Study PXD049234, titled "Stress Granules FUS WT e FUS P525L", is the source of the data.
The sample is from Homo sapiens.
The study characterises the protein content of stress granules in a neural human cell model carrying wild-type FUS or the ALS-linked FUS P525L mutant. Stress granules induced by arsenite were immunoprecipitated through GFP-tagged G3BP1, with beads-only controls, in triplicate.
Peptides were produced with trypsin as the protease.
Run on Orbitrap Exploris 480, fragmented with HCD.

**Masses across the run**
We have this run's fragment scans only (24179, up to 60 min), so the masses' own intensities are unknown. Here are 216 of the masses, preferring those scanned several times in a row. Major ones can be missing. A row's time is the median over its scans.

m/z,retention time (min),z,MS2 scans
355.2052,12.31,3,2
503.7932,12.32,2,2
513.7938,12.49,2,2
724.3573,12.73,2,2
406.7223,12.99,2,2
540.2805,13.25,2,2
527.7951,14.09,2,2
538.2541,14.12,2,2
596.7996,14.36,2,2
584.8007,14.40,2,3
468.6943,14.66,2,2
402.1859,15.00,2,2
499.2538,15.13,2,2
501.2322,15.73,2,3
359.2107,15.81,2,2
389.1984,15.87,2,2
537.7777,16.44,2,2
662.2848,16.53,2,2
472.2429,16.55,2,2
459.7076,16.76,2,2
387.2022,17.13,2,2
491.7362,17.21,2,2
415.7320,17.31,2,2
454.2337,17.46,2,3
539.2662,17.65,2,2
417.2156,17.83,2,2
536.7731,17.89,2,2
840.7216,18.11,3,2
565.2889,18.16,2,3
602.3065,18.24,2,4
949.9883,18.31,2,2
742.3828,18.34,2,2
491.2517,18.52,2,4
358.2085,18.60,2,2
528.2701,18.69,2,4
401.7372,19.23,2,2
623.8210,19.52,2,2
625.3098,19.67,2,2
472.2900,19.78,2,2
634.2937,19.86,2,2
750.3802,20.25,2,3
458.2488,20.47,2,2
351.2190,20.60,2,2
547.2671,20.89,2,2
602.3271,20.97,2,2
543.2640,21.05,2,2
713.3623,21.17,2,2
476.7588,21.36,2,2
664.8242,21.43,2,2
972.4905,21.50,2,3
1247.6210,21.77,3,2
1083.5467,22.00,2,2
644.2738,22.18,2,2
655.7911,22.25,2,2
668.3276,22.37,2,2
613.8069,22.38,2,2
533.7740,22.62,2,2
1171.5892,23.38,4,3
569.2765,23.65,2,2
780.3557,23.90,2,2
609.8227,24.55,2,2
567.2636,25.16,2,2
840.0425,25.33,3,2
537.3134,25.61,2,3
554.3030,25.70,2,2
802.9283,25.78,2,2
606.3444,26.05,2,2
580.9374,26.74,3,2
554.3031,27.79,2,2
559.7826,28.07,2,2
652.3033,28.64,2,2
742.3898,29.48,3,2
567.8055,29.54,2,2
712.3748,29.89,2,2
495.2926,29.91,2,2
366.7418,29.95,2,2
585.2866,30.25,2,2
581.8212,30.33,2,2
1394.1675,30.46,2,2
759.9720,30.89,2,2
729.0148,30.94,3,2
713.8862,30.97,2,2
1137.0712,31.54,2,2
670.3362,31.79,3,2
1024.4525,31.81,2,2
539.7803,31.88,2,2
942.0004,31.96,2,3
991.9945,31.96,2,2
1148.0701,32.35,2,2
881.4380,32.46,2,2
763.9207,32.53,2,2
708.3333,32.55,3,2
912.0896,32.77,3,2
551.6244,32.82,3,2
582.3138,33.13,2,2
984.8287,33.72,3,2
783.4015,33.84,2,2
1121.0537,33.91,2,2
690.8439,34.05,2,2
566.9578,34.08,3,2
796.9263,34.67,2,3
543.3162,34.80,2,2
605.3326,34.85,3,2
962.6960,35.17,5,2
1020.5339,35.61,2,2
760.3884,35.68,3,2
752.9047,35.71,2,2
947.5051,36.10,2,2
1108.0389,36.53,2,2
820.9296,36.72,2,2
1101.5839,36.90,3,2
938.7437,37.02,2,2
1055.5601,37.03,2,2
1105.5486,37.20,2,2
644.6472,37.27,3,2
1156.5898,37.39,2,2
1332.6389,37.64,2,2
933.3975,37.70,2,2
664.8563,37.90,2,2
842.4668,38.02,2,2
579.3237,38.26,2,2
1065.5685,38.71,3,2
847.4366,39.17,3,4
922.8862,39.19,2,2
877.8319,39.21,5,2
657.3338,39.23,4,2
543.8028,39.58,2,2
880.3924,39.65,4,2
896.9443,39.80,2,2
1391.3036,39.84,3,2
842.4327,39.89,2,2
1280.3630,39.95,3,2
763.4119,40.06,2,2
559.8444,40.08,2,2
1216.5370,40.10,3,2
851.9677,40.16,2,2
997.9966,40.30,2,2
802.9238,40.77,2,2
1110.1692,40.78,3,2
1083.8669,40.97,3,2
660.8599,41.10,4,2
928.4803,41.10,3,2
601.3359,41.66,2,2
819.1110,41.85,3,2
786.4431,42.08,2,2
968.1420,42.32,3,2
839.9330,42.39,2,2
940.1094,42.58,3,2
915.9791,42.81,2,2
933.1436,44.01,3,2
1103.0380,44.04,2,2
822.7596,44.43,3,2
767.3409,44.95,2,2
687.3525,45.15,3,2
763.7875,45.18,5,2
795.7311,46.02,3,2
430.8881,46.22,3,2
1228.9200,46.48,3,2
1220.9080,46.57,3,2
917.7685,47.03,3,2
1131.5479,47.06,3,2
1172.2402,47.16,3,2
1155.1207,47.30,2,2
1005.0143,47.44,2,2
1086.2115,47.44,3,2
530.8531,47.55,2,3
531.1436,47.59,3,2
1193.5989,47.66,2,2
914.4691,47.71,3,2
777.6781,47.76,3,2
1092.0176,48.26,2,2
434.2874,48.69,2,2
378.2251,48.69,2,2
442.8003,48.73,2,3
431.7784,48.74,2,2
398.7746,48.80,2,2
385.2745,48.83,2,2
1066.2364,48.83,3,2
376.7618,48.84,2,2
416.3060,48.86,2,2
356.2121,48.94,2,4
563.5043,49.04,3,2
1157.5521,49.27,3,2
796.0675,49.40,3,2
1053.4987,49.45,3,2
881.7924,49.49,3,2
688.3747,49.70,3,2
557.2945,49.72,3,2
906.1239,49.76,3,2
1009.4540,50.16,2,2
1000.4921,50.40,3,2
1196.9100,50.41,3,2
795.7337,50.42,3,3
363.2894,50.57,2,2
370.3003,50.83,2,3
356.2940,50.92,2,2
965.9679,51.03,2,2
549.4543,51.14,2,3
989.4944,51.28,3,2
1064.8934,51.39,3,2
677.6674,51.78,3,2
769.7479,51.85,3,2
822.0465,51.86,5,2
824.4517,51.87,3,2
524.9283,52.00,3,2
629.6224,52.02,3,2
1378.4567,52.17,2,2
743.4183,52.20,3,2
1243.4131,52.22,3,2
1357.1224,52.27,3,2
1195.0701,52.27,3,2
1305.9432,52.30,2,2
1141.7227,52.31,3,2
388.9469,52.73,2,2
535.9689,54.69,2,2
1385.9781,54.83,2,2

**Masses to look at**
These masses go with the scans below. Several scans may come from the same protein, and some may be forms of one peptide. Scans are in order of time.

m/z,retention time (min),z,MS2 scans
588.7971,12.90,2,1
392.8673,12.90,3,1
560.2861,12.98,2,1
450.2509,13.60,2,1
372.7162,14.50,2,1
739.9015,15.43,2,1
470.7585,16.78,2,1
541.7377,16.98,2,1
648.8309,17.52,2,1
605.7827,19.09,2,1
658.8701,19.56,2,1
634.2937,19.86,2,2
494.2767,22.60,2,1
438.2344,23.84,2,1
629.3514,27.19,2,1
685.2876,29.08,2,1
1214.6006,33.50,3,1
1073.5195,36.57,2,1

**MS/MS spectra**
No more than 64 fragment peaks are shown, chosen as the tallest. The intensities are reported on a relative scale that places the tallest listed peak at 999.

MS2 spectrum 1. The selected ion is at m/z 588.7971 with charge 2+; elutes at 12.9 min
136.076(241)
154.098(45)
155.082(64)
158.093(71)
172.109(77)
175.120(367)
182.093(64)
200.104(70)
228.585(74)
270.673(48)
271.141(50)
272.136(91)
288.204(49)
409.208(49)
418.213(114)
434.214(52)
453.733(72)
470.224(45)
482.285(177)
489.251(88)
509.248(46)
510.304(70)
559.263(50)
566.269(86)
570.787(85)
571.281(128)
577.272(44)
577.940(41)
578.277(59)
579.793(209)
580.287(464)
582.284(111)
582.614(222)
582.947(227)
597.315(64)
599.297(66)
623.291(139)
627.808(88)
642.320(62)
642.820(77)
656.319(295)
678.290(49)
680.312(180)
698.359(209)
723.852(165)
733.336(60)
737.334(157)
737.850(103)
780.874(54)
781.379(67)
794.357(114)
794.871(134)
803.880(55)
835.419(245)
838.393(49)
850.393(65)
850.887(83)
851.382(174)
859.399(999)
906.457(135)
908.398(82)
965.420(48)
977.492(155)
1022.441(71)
Peak identities: 175.120 y1 | 288.204 y2 | 482.285 y3 | 597.315 y4 | 698.359 y5 | 835.419 y6 | 418.213 y6^2+ | 906.457 y7 | 453.733 y7^2+ | 977.492 y8 | 489.251 y8^2+ | 200.104 b2 | 271.141 b3 | 580.287 b6 | 158.093 y1-17 | 409.208 y6-18^2+ | 182.093 b2-18 | 678.290 b7-17 | 172.109 a2 | 579.793 parent-18^2+
Possible sequences:
- QAAAHTDH(cam)LR	75%
From: MICOS complex subunit MIC60 (IMMT, Q16891), if the peptide is right

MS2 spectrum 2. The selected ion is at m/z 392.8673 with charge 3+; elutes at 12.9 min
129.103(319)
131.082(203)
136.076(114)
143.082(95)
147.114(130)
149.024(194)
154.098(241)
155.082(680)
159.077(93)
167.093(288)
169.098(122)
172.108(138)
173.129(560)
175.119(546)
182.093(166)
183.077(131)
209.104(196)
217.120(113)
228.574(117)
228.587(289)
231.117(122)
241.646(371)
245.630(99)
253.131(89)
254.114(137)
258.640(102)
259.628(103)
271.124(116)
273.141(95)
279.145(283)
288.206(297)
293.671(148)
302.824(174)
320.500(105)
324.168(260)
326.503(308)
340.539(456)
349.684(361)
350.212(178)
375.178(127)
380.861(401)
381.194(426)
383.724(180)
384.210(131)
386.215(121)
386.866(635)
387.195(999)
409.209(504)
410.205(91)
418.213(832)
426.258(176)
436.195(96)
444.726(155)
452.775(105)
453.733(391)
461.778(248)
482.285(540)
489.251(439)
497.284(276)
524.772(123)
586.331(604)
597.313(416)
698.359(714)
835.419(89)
Peak identities: 175.119 y1 | 288.206 y2 | 482.285 y3 | 241.646 y3^2+ | 597.313 y4 | 698.359 y5 | 349.684 y5^2+ | 835.419 y6 | 418.213 y6^2+ | 453.733 y7^2+ | 302.824 y7^3+ | 489.251 y8^2+ | 326.503 y8^3+ | 524.772 y9^2+ | 409.209 y6-18^2+ | 444.726 y7-18^2+ | 182.093 b2-18 | 183.077 b2-17 | 253.131 b3-18 | 254.114 b3-17 | 324.168 b4-18 | 231.117 b5-18^2+ | 436.195 b8-18^2+ | 172.108 a2 | 386.866 parent-18^3+ | 387.195 parent-17^3+ | 143.082 internal AA | 209.104 internal AH
Possible sequences:
- QAAAHTDH(cam)LR	90%
From: MICOS complex subunit MIC60 (IMMT, Q16891)

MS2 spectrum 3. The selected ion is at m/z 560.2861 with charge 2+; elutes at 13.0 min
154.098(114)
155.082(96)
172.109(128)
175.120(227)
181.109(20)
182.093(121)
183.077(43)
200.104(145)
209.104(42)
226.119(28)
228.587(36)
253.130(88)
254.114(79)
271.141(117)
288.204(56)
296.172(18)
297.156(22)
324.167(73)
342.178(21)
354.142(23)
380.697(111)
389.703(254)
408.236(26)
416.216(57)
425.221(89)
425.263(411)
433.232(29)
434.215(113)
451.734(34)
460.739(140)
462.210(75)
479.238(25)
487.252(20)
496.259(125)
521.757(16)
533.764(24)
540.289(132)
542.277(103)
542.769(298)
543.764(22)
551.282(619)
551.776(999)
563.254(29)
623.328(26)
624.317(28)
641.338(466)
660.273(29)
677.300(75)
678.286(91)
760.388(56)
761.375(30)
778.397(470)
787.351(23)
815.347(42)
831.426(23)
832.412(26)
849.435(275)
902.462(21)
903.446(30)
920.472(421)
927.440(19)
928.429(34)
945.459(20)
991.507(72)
Relative to scan 2, this peptide measures about 57.02 Da lighter. The peaks in common include scan 2's y1 and y2. Moved by the same mass, divided by the ion's charge: scan 2's y3 to 425.263, y4 to 540.289, y5 to 641.338, y6 to 778.397, y6^2+ to 389.703.
Peak identities: 175.120 y1 | 288.204 y2 | 425.263 y3 | 540.289 y4 | 641.338 y5 | 778.397 y6 | 389.703 y6^2+ | 849.435 y7 | 425.221 y7^2+ | 920.472 y8 | 460.739 y8^2+ | 991.507 y9 | 496.259 y9^2+ | 200.104 b2 | 271.141 b3 | 342.178 b4 | 479.238 b5 | 945.459 b9 | 408.236 y3-17 | 623.328 y5-18 | 624.317 y5-17 | 760.388 y6-18 | 761.375 y6-17 | 380.697 y6-18^2+ | 831.426 y7-18 | 832.412 y7-17 | 416.216 y7-18^2+ | 902.462 y8-18 | 903.446 y8-17 | 451.734 y8-18^2+ | 487.252 y9-18^2+ | 182.093 b2-18 | 183.077 b2-17 | 253.130 b3-18 | 254.114 b3-17 | 324.167 b4-18 | 462.210 b5-17 | 563.254 b6-17 | 677.300 b7-18 | 678.286 b7-17 | 815.347 b8-17 | 927.440 b9-18 | 928.429 b9-17 | 172.109 a2 | 551.282 parent-18^2+ | 551.776 parent-17^2+ | 181.109 internal AH-28 | 209.104 internal AH | 354.142 internal HTD
Possible sequences:
- QAAAHTDHLR	99%
From: MICOS complex subunit MIC60 (IMMT, Q16891)

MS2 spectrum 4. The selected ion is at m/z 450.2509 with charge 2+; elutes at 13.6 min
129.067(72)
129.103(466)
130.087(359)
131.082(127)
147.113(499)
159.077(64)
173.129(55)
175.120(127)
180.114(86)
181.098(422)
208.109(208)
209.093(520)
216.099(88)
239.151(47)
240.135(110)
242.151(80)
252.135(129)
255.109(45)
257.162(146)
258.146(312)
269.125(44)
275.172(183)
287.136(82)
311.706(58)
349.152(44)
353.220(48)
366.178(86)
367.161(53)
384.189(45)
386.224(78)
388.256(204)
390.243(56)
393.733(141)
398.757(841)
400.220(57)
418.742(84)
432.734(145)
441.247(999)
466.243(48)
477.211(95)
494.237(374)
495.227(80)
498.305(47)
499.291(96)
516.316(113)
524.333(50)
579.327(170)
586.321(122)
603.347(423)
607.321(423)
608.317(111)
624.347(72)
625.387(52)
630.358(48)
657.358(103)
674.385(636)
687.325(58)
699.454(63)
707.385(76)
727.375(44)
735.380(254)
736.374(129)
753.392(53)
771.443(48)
Peak identities: 147.113 y1 | 275.172 y2 | 388.256 y3 | 516.316 y4 | 603.347 y5 | 674.385 y6 | 771.443 y7 | 386.224 y7^2+ | 384.189 b4 | 753.392 b7 | 129.103 y1-18 | 130.087 y1-17 | 257.162 y2-18 | 258.146 y2-17 | 498.305 y4-18 | 499.291 y4-17 | 586.321 y5-17 | 657.358 y6-17 | 208.109 b2-18 | 209.093 b2-17 | 366.178 b4-18 | 367.161 b4-17 | 494.237 b5-18 | 495.227 b5-17 | 607.321 b6-18 | 735.380 b7-18 | 441.247 parent-18^2+ | 131.082 internal AS-28 | 159.077 internal AS | 216.099 internal SQ | 242.151 internal QL | 269.125 internal ASQ-18 | 287.136 internal ASQ | 400.220 internal ASQL
Possible sequences:
- QPASQLQK	99%
From: MICOS complex subunit MIC60 (IMMT, Q16891)

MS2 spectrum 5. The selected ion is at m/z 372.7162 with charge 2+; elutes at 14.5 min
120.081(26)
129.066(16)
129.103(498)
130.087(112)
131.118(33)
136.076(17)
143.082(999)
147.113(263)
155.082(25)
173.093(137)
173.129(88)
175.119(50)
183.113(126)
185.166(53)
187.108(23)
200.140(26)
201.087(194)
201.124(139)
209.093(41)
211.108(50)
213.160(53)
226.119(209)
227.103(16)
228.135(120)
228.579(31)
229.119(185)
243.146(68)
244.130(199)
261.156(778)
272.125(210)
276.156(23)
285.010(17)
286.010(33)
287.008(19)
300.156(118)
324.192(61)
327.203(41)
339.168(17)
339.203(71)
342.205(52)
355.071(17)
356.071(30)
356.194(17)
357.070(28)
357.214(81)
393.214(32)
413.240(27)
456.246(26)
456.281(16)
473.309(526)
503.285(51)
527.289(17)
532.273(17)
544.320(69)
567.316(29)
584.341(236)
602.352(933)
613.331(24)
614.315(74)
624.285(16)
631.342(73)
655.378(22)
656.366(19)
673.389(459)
Peak identities: 147.113 y1 | 261.156 y2 | 473.309 y4 | 602.352 y5 | 673.389 y6 | 143.082 b2 | 272.125 b3 | 129.103 y1-18 | 130.087 y1-17 | 243.146 y2-18 | 357.214 y3-17 | 456.281 y4-17 | 584.341 y5-18 | 655.378 y6-18 | 656.366 y6-17 | 244.130 a3 | 173.093 internal AE-28 | 185.166 internal VL-28 | 200.140 internal LN-28 | 201.087 internal AE | 201.124 internal EV-28 | 211.108 internal EV-18 | 213.160 internal VL | 228.135 internal LN | 229.119 internal EV | 300.156 internal AEV | 324.192 internal EVL-18 | 327.203 internal VLN | 342.205 internal EVL | 413.240 internal AEVL | 456.246 internal EVLN
Possible sequences:
- AAEVLNK	98%
From: Heterogeneous nuclear ribonucleoprotein M (HNRNPM, P52272)

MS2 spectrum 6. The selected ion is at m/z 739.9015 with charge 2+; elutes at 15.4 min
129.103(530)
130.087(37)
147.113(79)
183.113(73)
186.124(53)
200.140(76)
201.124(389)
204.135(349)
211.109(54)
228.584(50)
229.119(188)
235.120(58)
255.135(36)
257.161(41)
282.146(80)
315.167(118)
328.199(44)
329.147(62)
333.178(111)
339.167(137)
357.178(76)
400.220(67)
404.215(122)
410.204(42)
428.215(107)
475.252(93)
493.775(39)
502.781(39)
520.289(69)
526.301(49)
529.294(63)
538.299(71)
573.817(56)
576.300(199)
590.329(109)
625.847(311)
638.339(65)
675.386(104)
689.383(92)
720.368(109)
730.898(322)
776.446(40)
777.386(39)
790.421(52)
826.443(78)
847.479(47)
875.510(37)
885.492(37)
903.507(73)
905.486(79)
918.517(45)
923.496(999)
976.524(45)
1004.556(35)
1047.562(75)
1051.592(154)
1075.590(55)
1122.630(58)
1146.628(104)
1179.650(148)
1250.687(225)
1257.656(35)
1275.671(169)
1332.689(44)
Peak identities: 147.113 y1 | 204.135 y2 | 333.178 y3 | 404.215 y4 | 475.252 y5 | 576.300 y6 | 689.383 y7 | 826.443 y8 | 923.496 y9 | 1051.592 y10 | 526.301 y10^2+ | 1122.630 y11 | 1179.650 y12 | 590.329 y12^2+ | 1250.687 y13 | 625.847 y13^2+ | 675.386 y14^2+ | 229.119 b2 | 357.178 b4 | 428.215 b5 | 790.421 b8 | 903.507 b9 | 1004.556 b10 | 502.781 b10^2+ | 1075.590 b11 | 538.299 b11^2+ | 1146.628 b12 | 573.817 b12^2+ | 1275.671 b13 | 638.339 b13^2+ | 1332.689 b14 | 129.103 y1-18 | 130.087 y1-17 | 186.124 y2-18 | 315.167 y3-18 | 905.486 y9-18 | 211.109 b2-18 | 282.146 b3-18 | 339.167 b4-18 | 410.204 b5-18 | 885.492 b9-18 | 493.775 b10-18^2+ | 529.294 b11-18^2+ | 1257.656 b13-18 | 201.124 a2 | 400.220 a5 | 875.510 a9 | 730.898 parent-18^2+ | 200.140 internal AK | 235.120 internal PH | 257.161 internal GAK | 328.199 internal AGAK | 329.147 internal AAEG | 520.289 internal PHITA
Possible sequences:
- EVAGAKPHITAAEGK	99%
From: MICOS complex subunit MIC60 (IMMT, Q16891)

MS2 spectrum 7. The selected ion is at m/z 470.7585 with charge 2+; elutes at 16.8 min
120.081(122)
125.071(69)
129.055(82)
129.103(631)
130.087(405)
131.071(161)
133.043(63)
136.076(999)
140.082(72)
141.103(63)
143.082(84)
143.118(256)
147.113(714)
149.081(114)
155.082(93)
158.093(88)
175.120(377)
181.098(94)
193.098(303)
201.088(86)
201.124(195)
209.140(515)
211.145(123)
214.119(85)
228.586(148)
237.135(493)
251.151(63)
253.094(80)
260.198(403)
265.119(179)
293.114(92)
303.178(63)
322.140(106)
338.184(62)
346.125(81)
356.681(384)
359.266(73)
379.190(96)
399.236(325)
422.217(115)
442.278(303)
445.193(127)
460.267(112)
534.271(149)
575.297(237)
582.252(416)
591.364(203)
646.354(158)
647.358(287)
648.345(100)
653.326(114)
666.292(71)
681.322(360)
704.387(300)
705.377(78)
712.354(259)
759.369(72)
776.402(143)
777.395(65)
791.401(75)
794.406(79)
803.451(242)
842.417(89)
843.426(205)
Peak identities: 147.113 y1 | 260.198 y2 | 359.266 y3 | 704.387 y6 | 803.451 y7 | 237.135 b2 | 338.184 b3 | 582.252 b5 | 681.322 b6 | 794.406 b7 | 129.103 y1-18 | 130.087 y1-17 | 776.402 b7-18 | 209.140 a2 | 653.326 a6 | 346.125 internal TED | 445.193 internal VTED
Possible sequences:
- HVTEDVLK	99%
From: Centrosome-associated protein ALMS1 (ALMS1, Q8TCU4)

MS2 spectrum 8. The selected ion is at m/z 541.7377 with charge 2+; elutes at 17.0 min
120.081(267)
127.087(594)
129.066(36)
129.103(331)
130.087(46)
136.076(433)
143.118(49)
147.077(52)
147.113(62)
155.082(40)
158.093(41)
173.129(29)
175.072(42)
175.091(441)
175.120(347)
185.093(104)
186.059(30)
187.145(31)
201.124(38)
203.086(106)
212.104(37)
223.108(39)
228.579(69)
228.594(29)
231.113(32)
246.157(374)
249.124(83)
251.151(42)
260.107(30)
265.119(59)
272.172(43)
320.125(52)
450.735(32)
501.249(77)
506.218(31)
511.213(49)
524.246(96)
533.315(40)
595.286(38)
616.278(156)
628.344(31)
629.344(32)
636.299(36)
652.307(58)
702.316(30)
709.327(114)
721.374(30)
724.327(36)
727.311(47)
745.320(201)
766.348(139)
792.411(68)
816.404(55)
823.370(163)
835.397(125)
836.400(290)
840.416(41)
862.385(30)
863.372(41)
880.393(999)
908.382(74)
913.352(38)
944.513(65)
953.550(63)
Peak identities: 175.120 y1 | 524.246 y4 | 595.286 y5 | 652.307 y6 | 709.327 y7 | 766.348 y8 | 823.370 y9 | 880.393 y10 | 506.218 y11^2+ | 203.086 b2 | 260.107 b3 | 158.093 y1-17 | 862.385 y10-18 | 863.372 y10-17 | 175.091 a2 | 129.066 internal GA | 120.081 imm F
Possible sequences:
- AMGGGGGASFDR	99%
From: Heterogeneous nuclear ribonucleoprotein M (HNRNPM, P52272)

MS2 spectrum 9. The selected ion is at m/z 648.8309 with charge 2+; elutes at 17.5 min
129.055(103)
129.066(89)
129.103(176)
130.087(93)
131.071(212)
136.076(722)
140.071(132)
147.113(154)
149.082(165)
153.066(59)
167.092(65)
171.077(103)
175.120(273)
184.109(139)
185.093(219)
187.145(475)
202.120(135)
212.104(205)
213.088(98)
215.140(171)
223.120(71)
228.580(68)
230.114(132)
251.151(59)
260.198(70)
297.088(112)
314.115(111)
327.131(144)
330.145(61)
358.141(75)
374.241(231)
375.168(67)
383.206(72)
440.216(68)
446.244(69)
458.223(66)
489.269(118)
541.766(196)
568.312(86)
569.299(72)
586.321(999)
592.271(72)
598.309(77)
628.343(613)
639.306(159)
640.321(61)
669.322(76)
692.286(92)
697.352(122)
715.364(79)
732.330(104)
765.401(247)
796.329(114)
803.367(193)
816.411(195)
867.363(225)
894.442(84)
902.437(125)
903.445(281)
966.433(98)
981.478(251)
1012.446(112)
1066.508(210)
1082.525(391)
Peak identities: 175.120 y1 | 628.343 y5 | 765.401 y6 | 383.206 y6^2+ | 981.478 y8 | 1082.525 y9 | 541.766 y9^2+ | 598.309 y10^2+ | 215.140 b2 | 669.322 b6 | 894.442 b8 | 187.145 a2 | 640.321 parent-17^2+
Possible sequences:
- TLTSEHPQLDR	99%
From: Centrosome-associated protein ALMS1 (ALMS1, Q8TCU4)

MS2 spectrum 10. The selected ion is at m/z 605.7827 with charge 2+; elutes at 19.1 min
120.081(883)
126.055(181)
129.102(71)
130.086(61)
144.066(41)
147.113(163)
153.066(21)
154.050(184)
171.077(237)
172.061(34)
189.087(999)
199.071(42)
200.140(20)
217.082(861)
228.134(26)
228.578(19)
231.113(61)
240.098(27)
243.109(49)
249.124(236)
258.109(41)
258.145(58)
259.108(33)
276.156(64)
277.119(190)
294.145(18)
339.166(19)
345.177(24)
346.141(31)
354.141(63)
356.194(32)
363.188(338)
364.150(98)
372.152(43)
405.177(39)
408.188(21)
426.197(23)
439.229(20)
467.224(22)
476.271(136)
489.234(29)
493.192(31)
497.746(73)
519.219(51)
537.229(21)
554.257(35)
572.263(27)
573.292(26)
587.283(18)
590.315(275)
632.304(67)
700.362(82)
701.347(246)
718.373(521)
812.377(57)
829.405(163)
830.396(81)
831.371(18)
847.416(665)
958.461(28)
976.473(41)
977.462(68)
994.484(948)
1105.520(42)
Peak identities: 147.113 y1 | 276.156 y2 | 363.188 y3 | 476.271 y4 | 590.315 y5 | 718.373 y6 | 847.416 y7 | 994.484 y8 | 497.746 y8^2+ | 217.082 b2 | 364.150 b3 | 493.192 b4 | 129.102 y1-18 | 130.086 y1-17 | 258.145 y2-18 | 345.177 y3-18 | 573.292 y5-17 | 700.362 y6-18 | 701.347 y6-17 | 829.405 y7-18 | 830.396 y7-17 | 976.473 y8-18 | 977.462 y8-17 | 489.234 y8-17^2+ | 1105.520 y9-18 | 199.071 b2-18 | 346.141 b3-18 | 189.087 a2 | 200.140 internal NL-28 | 228.134 internal NL | 240.098 internal EQ-18 | 243.109 internal QN | 249.124 internal EF-28 | 258.109 internal EQ | 259.108 internal EF-18 | 277.119 internal EF | 354.141 internal EQN-18 | 356.194 internal QNL | 372.152 internal EQN | 405.177 internal FEQ | 519.219 internal FEQN | 120.081 imm F
Possible sequences:
- SEFEQNLSEK	99%
From: MICOS complex subunit MIC60 (IMMT, Q16891)

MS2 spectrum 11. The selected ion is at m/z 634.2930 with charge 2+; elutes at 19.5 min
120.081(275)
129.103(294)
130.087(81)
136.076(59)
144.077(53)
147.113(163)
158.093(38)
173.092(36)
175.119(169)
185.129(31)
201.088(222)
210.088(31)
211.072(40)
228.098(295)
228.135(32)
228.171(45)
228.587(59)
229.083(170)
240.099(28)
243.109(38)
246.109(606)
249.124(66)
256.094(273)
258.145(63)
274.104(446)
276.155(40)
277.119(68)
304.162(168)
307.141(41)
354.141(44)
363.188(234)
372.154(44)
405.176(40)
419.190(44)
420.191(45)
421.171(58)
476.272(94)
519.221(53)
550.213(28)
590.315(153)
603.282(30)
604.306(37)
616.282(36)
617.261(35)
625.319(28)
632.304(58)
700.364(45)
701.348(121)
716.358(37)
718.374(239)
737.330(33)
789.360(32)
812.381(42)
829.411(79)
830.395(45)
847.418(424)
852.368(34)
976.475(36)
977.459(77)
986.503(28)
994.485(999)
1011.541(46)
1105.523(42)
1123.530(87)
Against scan 10, the neutral mass is about 57.02 Da heavier. The peaks in common include scan 10's y1, y2, y3, y4, y5, y6, y7 and y8. Moved by the same mass: scan 10's b2 to 274.104, b3 to 421.171, b4 to 550.213.
Peak identities: 147.113 y1 | 276.155 y2 | 363.188 y3 | 476.272 y4 | 590.315 y5 | 718.374 y6 | 847.418 y7 | 994.485 y8 | 1123.530 y9 | 274.104 b2 | 421.171 b3 | 550.213 b4 | 129.103 y1-18 | 130.087 y1-17 | 258.145 y2-18 | 700.364 y6-18 | 701.348 y6-17 | 829.411 y7-18 | 830.395 y7-17 | 976.475 y8-18 | 977.459 y8-17 | 1105.523 y9-18 | 256.094 b2-18 | 246.109 a2 | 228.135 internal NL | 243.109 internal QN | 249.124 internal EF-28 | 277.119 internal EF | 354.141 internal EQN-18 | 372.154 internal EQN | 405.176 internal FEQ | 519.221 internal FEQN | 120.081 imm F
Possible sequences:
- (cam)-SEFEQNLSEK	80%
From: MICOS complex subunit MIC60 (IMMT, Q16891), if the peptide is right

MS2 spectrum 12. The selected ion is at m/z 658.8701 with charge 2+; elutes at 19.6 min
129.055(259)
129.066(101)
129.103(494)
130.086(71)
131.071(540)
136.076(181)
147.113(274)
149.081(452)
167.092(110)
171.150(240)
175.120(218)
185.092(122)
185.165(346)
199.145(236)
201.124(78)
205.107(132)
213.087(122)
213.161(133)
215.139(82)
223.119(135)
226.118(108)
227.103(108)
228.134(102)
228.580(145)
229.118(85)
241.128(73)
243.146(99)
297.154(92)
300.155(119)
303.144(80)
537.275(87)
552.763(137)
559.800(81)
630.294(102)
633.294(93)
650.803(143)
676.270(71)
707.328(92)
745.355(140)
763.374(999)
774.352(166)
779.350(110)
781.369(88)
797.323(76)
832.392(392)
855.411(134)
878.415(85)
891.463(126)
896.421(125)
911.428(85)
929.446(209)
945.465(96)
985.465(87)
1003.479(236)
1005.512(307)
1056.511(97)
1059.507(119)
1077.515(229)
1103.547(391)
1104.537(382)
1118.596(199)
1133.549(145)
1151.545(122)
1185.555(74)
Peak identities: 175.120 y1 | 537.275 y5 | 763.374 y7 | 891.463 y8 | 1005.512 y9 | 1118.596 y10 | 559.800 y10^2+ | 199.145 b2 | 745.355 y7-18 | 171.150 a2
Possible sequences:
- VVINKPESAGFR	99%
From: Centrosome-associated protein ALMS1 (ALMS1, Q8TCU4)

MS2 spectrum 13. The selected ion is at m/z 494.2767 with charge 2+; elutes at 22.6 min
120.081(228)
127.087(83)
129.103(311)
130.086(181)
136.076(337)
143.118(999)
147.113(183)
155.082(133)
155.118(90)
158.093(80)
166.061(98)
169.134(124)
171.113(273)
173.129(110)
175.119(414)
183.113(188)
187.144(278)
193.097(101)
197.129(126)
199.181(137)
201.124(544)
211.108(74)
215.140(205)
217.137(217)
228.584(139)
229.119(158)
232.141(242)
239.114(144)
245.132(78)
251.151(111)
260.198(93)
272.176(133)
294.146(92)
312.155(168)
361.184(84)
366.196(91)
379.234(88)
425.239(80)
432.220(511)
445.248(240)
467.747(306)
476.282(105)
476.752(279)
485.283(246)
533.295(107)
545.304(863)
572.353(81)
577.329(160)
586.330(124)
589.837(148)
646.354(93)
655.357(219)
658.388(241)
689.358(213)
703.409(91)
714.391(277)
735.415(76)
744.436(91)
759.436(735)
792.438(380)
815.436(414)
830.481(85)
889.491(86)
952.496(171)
Peak identities: 175.119 y1 | 232.141 y2 | 361.184 y3 | 432.220 y4 | 545.304 y5 | 658.388 y6 | 759.436 y7 | 229.119 b2 | 158.093 y1-17 | 211.108 b2-18 | 312.155 b3-18 | 425.239 b4-18 | 201.124 a2
Possible sequences:
- EVTILAEGR	99%
From: Centrosome-associated protein ALMS1 (ALMS1, Q8TCU4)

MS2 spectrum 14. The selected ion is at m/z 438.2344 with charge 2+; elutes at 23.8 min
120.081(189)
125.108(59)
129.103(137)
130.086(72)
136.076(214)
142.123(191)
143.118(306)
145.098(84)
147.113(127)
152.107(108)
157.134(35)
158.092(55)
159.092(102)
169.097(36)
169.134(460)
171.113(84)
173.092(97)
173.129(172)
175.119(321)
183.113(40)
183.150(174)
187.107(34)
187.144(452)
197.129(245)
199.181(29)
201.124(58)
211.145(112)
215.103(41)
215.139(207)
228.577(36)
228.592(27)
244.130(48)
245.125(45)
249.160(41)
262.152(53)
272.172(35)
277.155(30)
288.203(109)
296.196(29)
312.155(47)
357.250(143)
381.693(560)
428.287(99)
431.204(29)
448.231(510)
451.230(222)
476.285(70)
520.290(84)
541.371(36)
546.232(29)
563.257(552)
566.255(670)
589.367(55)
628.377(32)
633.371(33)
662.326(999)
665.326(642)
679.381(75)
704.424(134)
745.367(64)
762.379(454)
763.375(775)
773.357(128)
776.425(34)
Peak identities: 175.119 y1 | 451.230 y3 | 566.255 y4 | 665.326 y5 | 762.379 y6 | 381.693 y6^2+ | 211.145 b2 | 158.092 y1-17 | 183.150 a2 | 312.155 internal PVD | 120.081 imm F
Possible sequences:
- LPVDFER	98%
From: Centrosome-associated protein ALMS1 (ALMS1, Q8TCU4)

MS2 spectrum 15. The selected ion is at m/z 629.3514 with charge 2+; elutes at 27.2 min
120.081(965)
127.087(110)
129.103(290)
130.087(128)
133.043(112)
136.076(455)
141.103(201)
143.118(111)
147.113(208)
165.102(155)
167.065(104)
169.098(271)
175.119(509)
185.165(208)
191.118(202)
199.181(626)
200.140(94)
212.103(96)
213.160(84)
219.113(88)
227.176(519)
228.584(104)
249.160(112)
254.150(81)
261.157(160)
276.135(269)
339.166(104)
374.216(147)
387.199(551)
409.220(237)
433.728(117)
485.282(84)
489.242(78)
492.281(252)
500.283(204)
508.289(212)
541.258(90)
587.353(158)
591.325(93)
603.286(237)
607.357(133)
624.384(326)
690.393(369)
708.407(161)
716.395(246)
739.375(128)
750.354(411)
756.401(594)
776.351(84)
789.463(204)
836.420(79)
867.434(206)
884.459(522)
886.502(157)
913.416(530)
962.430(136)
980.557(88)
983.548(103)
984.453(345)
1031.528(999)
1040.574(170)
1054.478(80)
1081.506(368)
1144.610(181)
Peak identities: 175.119 y1 | 387.199 y3 | 500.283 y4 | 756.401 y6 | 884.459 y7 | 1031.528 y8 | 1144.610 y9 | 227.176 b2 | 739.375 y6-17 | 867.434 y7-17 | 433.728 y7-18^2+ | 199.181 a2 | 276.135 internal FQ | 120.081 imm F
Possible sequences:
- ILFQQQLPDR	99%
From: Centrosome-associated protein ALMS1 (ALMS1, Q8TCU4)

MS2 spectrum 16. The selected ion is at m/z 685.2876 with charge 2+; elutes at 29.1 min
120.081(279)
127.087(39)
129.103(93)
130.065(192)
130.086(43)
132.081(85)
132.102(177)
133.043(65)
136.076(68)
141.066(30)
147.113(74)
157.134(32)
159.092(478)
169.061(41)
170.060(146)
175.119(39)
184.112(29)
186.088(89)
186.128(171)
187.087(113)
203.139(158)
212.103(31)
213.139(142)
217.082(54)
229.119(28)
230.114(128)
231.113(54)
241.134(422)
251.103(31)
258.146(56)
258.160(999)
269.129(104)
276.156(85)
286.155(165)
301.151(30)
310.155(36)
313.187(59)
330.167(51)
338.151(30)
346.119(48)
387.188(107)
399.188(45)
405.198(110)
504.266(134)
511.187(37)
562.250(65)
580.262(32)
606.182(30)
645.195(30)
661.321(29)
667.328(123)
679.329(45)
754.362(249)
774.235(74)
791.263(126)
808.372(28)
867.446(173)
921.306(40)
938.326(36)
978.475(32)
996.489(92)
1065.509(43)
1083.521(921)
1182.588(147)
Peak identities: 132.102 y1 | 203.139 y2 | 186.088 b2 | 346.119 b3 | 791.263 b7 | 938.326 b8 | 313.187 y3-18 | 169.061 b2-17 | 645.195 b6-17 | 774.235 b7-17 | 921.306 b8-17 | 120.081 imm F | 133.043 imm C(cam)
Possible sequences:
- ANC(cam)SDNEFTQAL	90%
From: MICOS complex subunit MIC60 (IMMT, Q16891)

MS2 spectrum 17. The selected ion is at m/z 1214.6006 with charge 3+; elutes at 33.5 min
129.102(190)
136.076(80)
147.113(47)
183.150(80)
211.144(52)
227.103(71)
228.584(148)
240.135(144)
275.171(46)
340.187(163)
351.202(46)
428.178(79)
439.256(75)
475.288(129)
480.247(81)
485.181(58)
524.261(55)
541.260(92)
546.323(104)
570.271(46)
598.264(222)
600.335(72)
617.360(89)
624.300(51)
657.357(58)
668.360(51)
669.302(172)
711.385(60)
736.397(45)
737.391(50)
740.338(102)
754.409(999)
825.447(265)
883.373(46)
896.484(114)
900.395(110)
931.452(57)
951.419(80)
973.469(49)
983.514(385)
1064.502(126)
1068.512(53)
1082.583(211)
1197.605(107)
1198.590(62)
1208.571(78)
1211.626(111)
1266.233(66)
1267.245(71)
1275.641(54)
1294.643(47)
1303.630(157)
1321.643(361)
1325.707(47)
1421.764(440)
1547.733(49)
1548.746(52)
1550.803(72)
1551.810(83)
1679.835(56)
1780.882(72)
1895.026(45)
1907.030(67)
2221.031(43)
Peak identities: 147.113 y1 | 275.171 y2 | 600.335 y5 | 657.357 y6 | 754.409 y7 | 825.447 y8 | 896.484 y9 | 983.514 y10 | 1082.583 y11 | 1211.626 y12 | 1421.764 y14 | 711.385 y14^2+ | 1550.803 y15 | 1679.835 y16 | 1780.882 y17 | 1321.643 b11 | 1547.733 b13 | 931.452 b16^2+ | 2221.031 b19 | 129.102 y1-18 | 736.397 y7-18 | 240.135 b2-18 | 1303.630 b11-18 | 973.469 b17-17^2+ | 183.150 internal LP-28 | 211.144 internal LP | 227.103 internal PE | 340.187 internal ELP | 351.202 internal PGPV | 428.178 internal PESN | 439.256 internal PLEV | 480.247 internal PGPVE | 541.260 internal PESNL | 136.076 imm Y | 1548.746 b13 iso1 | 1551.810 y15 iso1
Possible sequences:
- EKPGTFYQQELPESNLTEEPLEVSAAPGPVEQK	99%
From: Centrosome-associated protein ALMS1 (ALMS1, Q8TCU4)

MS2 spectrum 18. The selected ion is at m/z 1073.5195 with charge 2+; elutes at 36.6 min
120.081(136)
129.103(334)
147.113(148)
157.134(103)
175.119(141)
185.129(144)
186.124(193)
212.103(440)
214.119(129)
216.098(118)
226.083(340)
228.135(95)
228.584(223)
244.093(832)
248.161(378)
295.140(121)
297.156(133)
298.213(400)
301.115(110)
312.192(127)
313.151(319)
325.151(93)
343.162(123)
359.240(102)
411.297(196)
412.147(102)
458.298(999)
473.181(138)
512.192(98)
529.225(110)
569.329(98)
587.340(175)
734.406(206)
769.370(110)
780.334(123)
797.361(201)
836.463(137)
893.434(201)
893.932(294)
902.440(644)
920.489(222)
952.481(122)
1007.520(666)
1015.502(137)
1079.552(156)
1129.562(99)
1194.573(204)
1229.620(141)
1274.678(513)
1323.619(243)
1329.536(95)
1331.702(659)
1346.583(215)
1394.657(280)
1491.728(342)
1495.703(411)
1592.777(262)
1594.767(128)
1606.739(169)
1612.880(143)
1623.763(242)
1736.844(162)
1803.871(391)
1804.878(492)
Peak identities: 147.113 y1 | 248.161 y2 | 458.298 y4 | 587.340 y5 | 734.406 y6 | 920.489 y7 | 1007.520 y8 | 1274.678 y11 | 1331.702 y12 | 1491.728 y13 | 1592.777 y14 | 1803.871 y16 | 902.440 y16^2+ | 244.093 b2 | 343.162 b3 | 129.103 y1-18 | 569.329 y5-18 | 893.434 y16-18^2+ | 893.932 y16-17^2+ | 226.083 b2-18 | 325.151 b3-18 | 216.098 a2 | 186.124 internal NV-28 | 212.103 internal PN | 214.119 internal NV | 295.140 internal PNT-18 | 312.192 internal PIT | 313.151 internal PNT | 473.181 internal PNTC(cam) | 120.081 imm F | 1804.878 y16 iso1
Possible sequences:
- ENVPNTC(cam)GPGISWFEPITK	99%
From: Centrosome-associated protein ALMS1 (ALMS1, Q8TCU4)

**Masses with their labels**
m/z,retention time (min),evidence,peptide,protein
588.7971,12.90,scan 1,QAAAHTDH(cam)LR (uncertain),"IMMT, if the peptide is right"
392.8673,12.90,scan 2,QAAAHTDH(cam)LR,IMMT
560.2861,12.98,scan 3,QAAAHTDHLR,IMMT
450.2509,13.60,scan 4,QPASQLQK,IMMT
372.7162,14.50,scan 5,AAEVLNK,HNRNPM
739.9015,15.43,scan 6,EVAGAKPHITAAEGK,IMMT
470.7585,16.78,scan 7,HVTEDVLK,ALMS1
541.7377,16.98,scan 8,AMGGGGGASFDR,HNRNPM
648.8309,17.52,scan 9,TLTSEHPQLDR,ALMS1
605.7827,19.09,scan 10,SEFEQNLSEK,IMMT
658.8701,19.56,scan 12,VVINKPESAGFR,ALMS1
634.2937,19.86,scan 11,(cam)-SEFEQNLSEK (uncertain),"IMMT, if the peptide is right"
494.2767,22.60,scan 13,EVTILAEGR,ALMS1
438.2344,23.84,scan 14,LPVDFER,ALMS1
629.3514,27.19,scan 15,ILFQQQLPDR,ALMS1
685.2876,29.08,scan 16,ANC(cam)SDNEFTQAL,IMMT
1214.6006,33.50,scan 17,EKPGTFYQQELPESNLTEEPLEVSAAPGPVEQK,ALMS1
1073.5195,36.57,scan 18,ENVPNTC(cam)GPGISWFEPITK,ALMS1

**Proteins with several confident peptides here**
- Scans 2, 3, 4, 6, 10 and 16: 5 peptides of MICOS complex subunit MIC60 (IMMT, Q16891). These scans cover residues 123-130, 316-330, 486-495, 507-516 and 601-612 of its 758 residues. Scans 1 and 11 may belong here too.
- Scans 5 and 8: 2 peptides of Heterogeneous nuclear ribonucleoprotein M (HNRNPM, P52272). These scans cover residues 128-134 and 610-621 of its 730 residues.
- Scans 7, 9, 12, 13, 14, 15, 17 and 18: 8 peptides of Centrosome-associated protein ALMS1 (ALMS1, Q8TCU4). These scans cover residues 626-658, 2056-2065, 2113-2120, 2231-2242, 2589-2599, 2784-2792, 2798-2804 and 3975-3993 of its 4168 residues.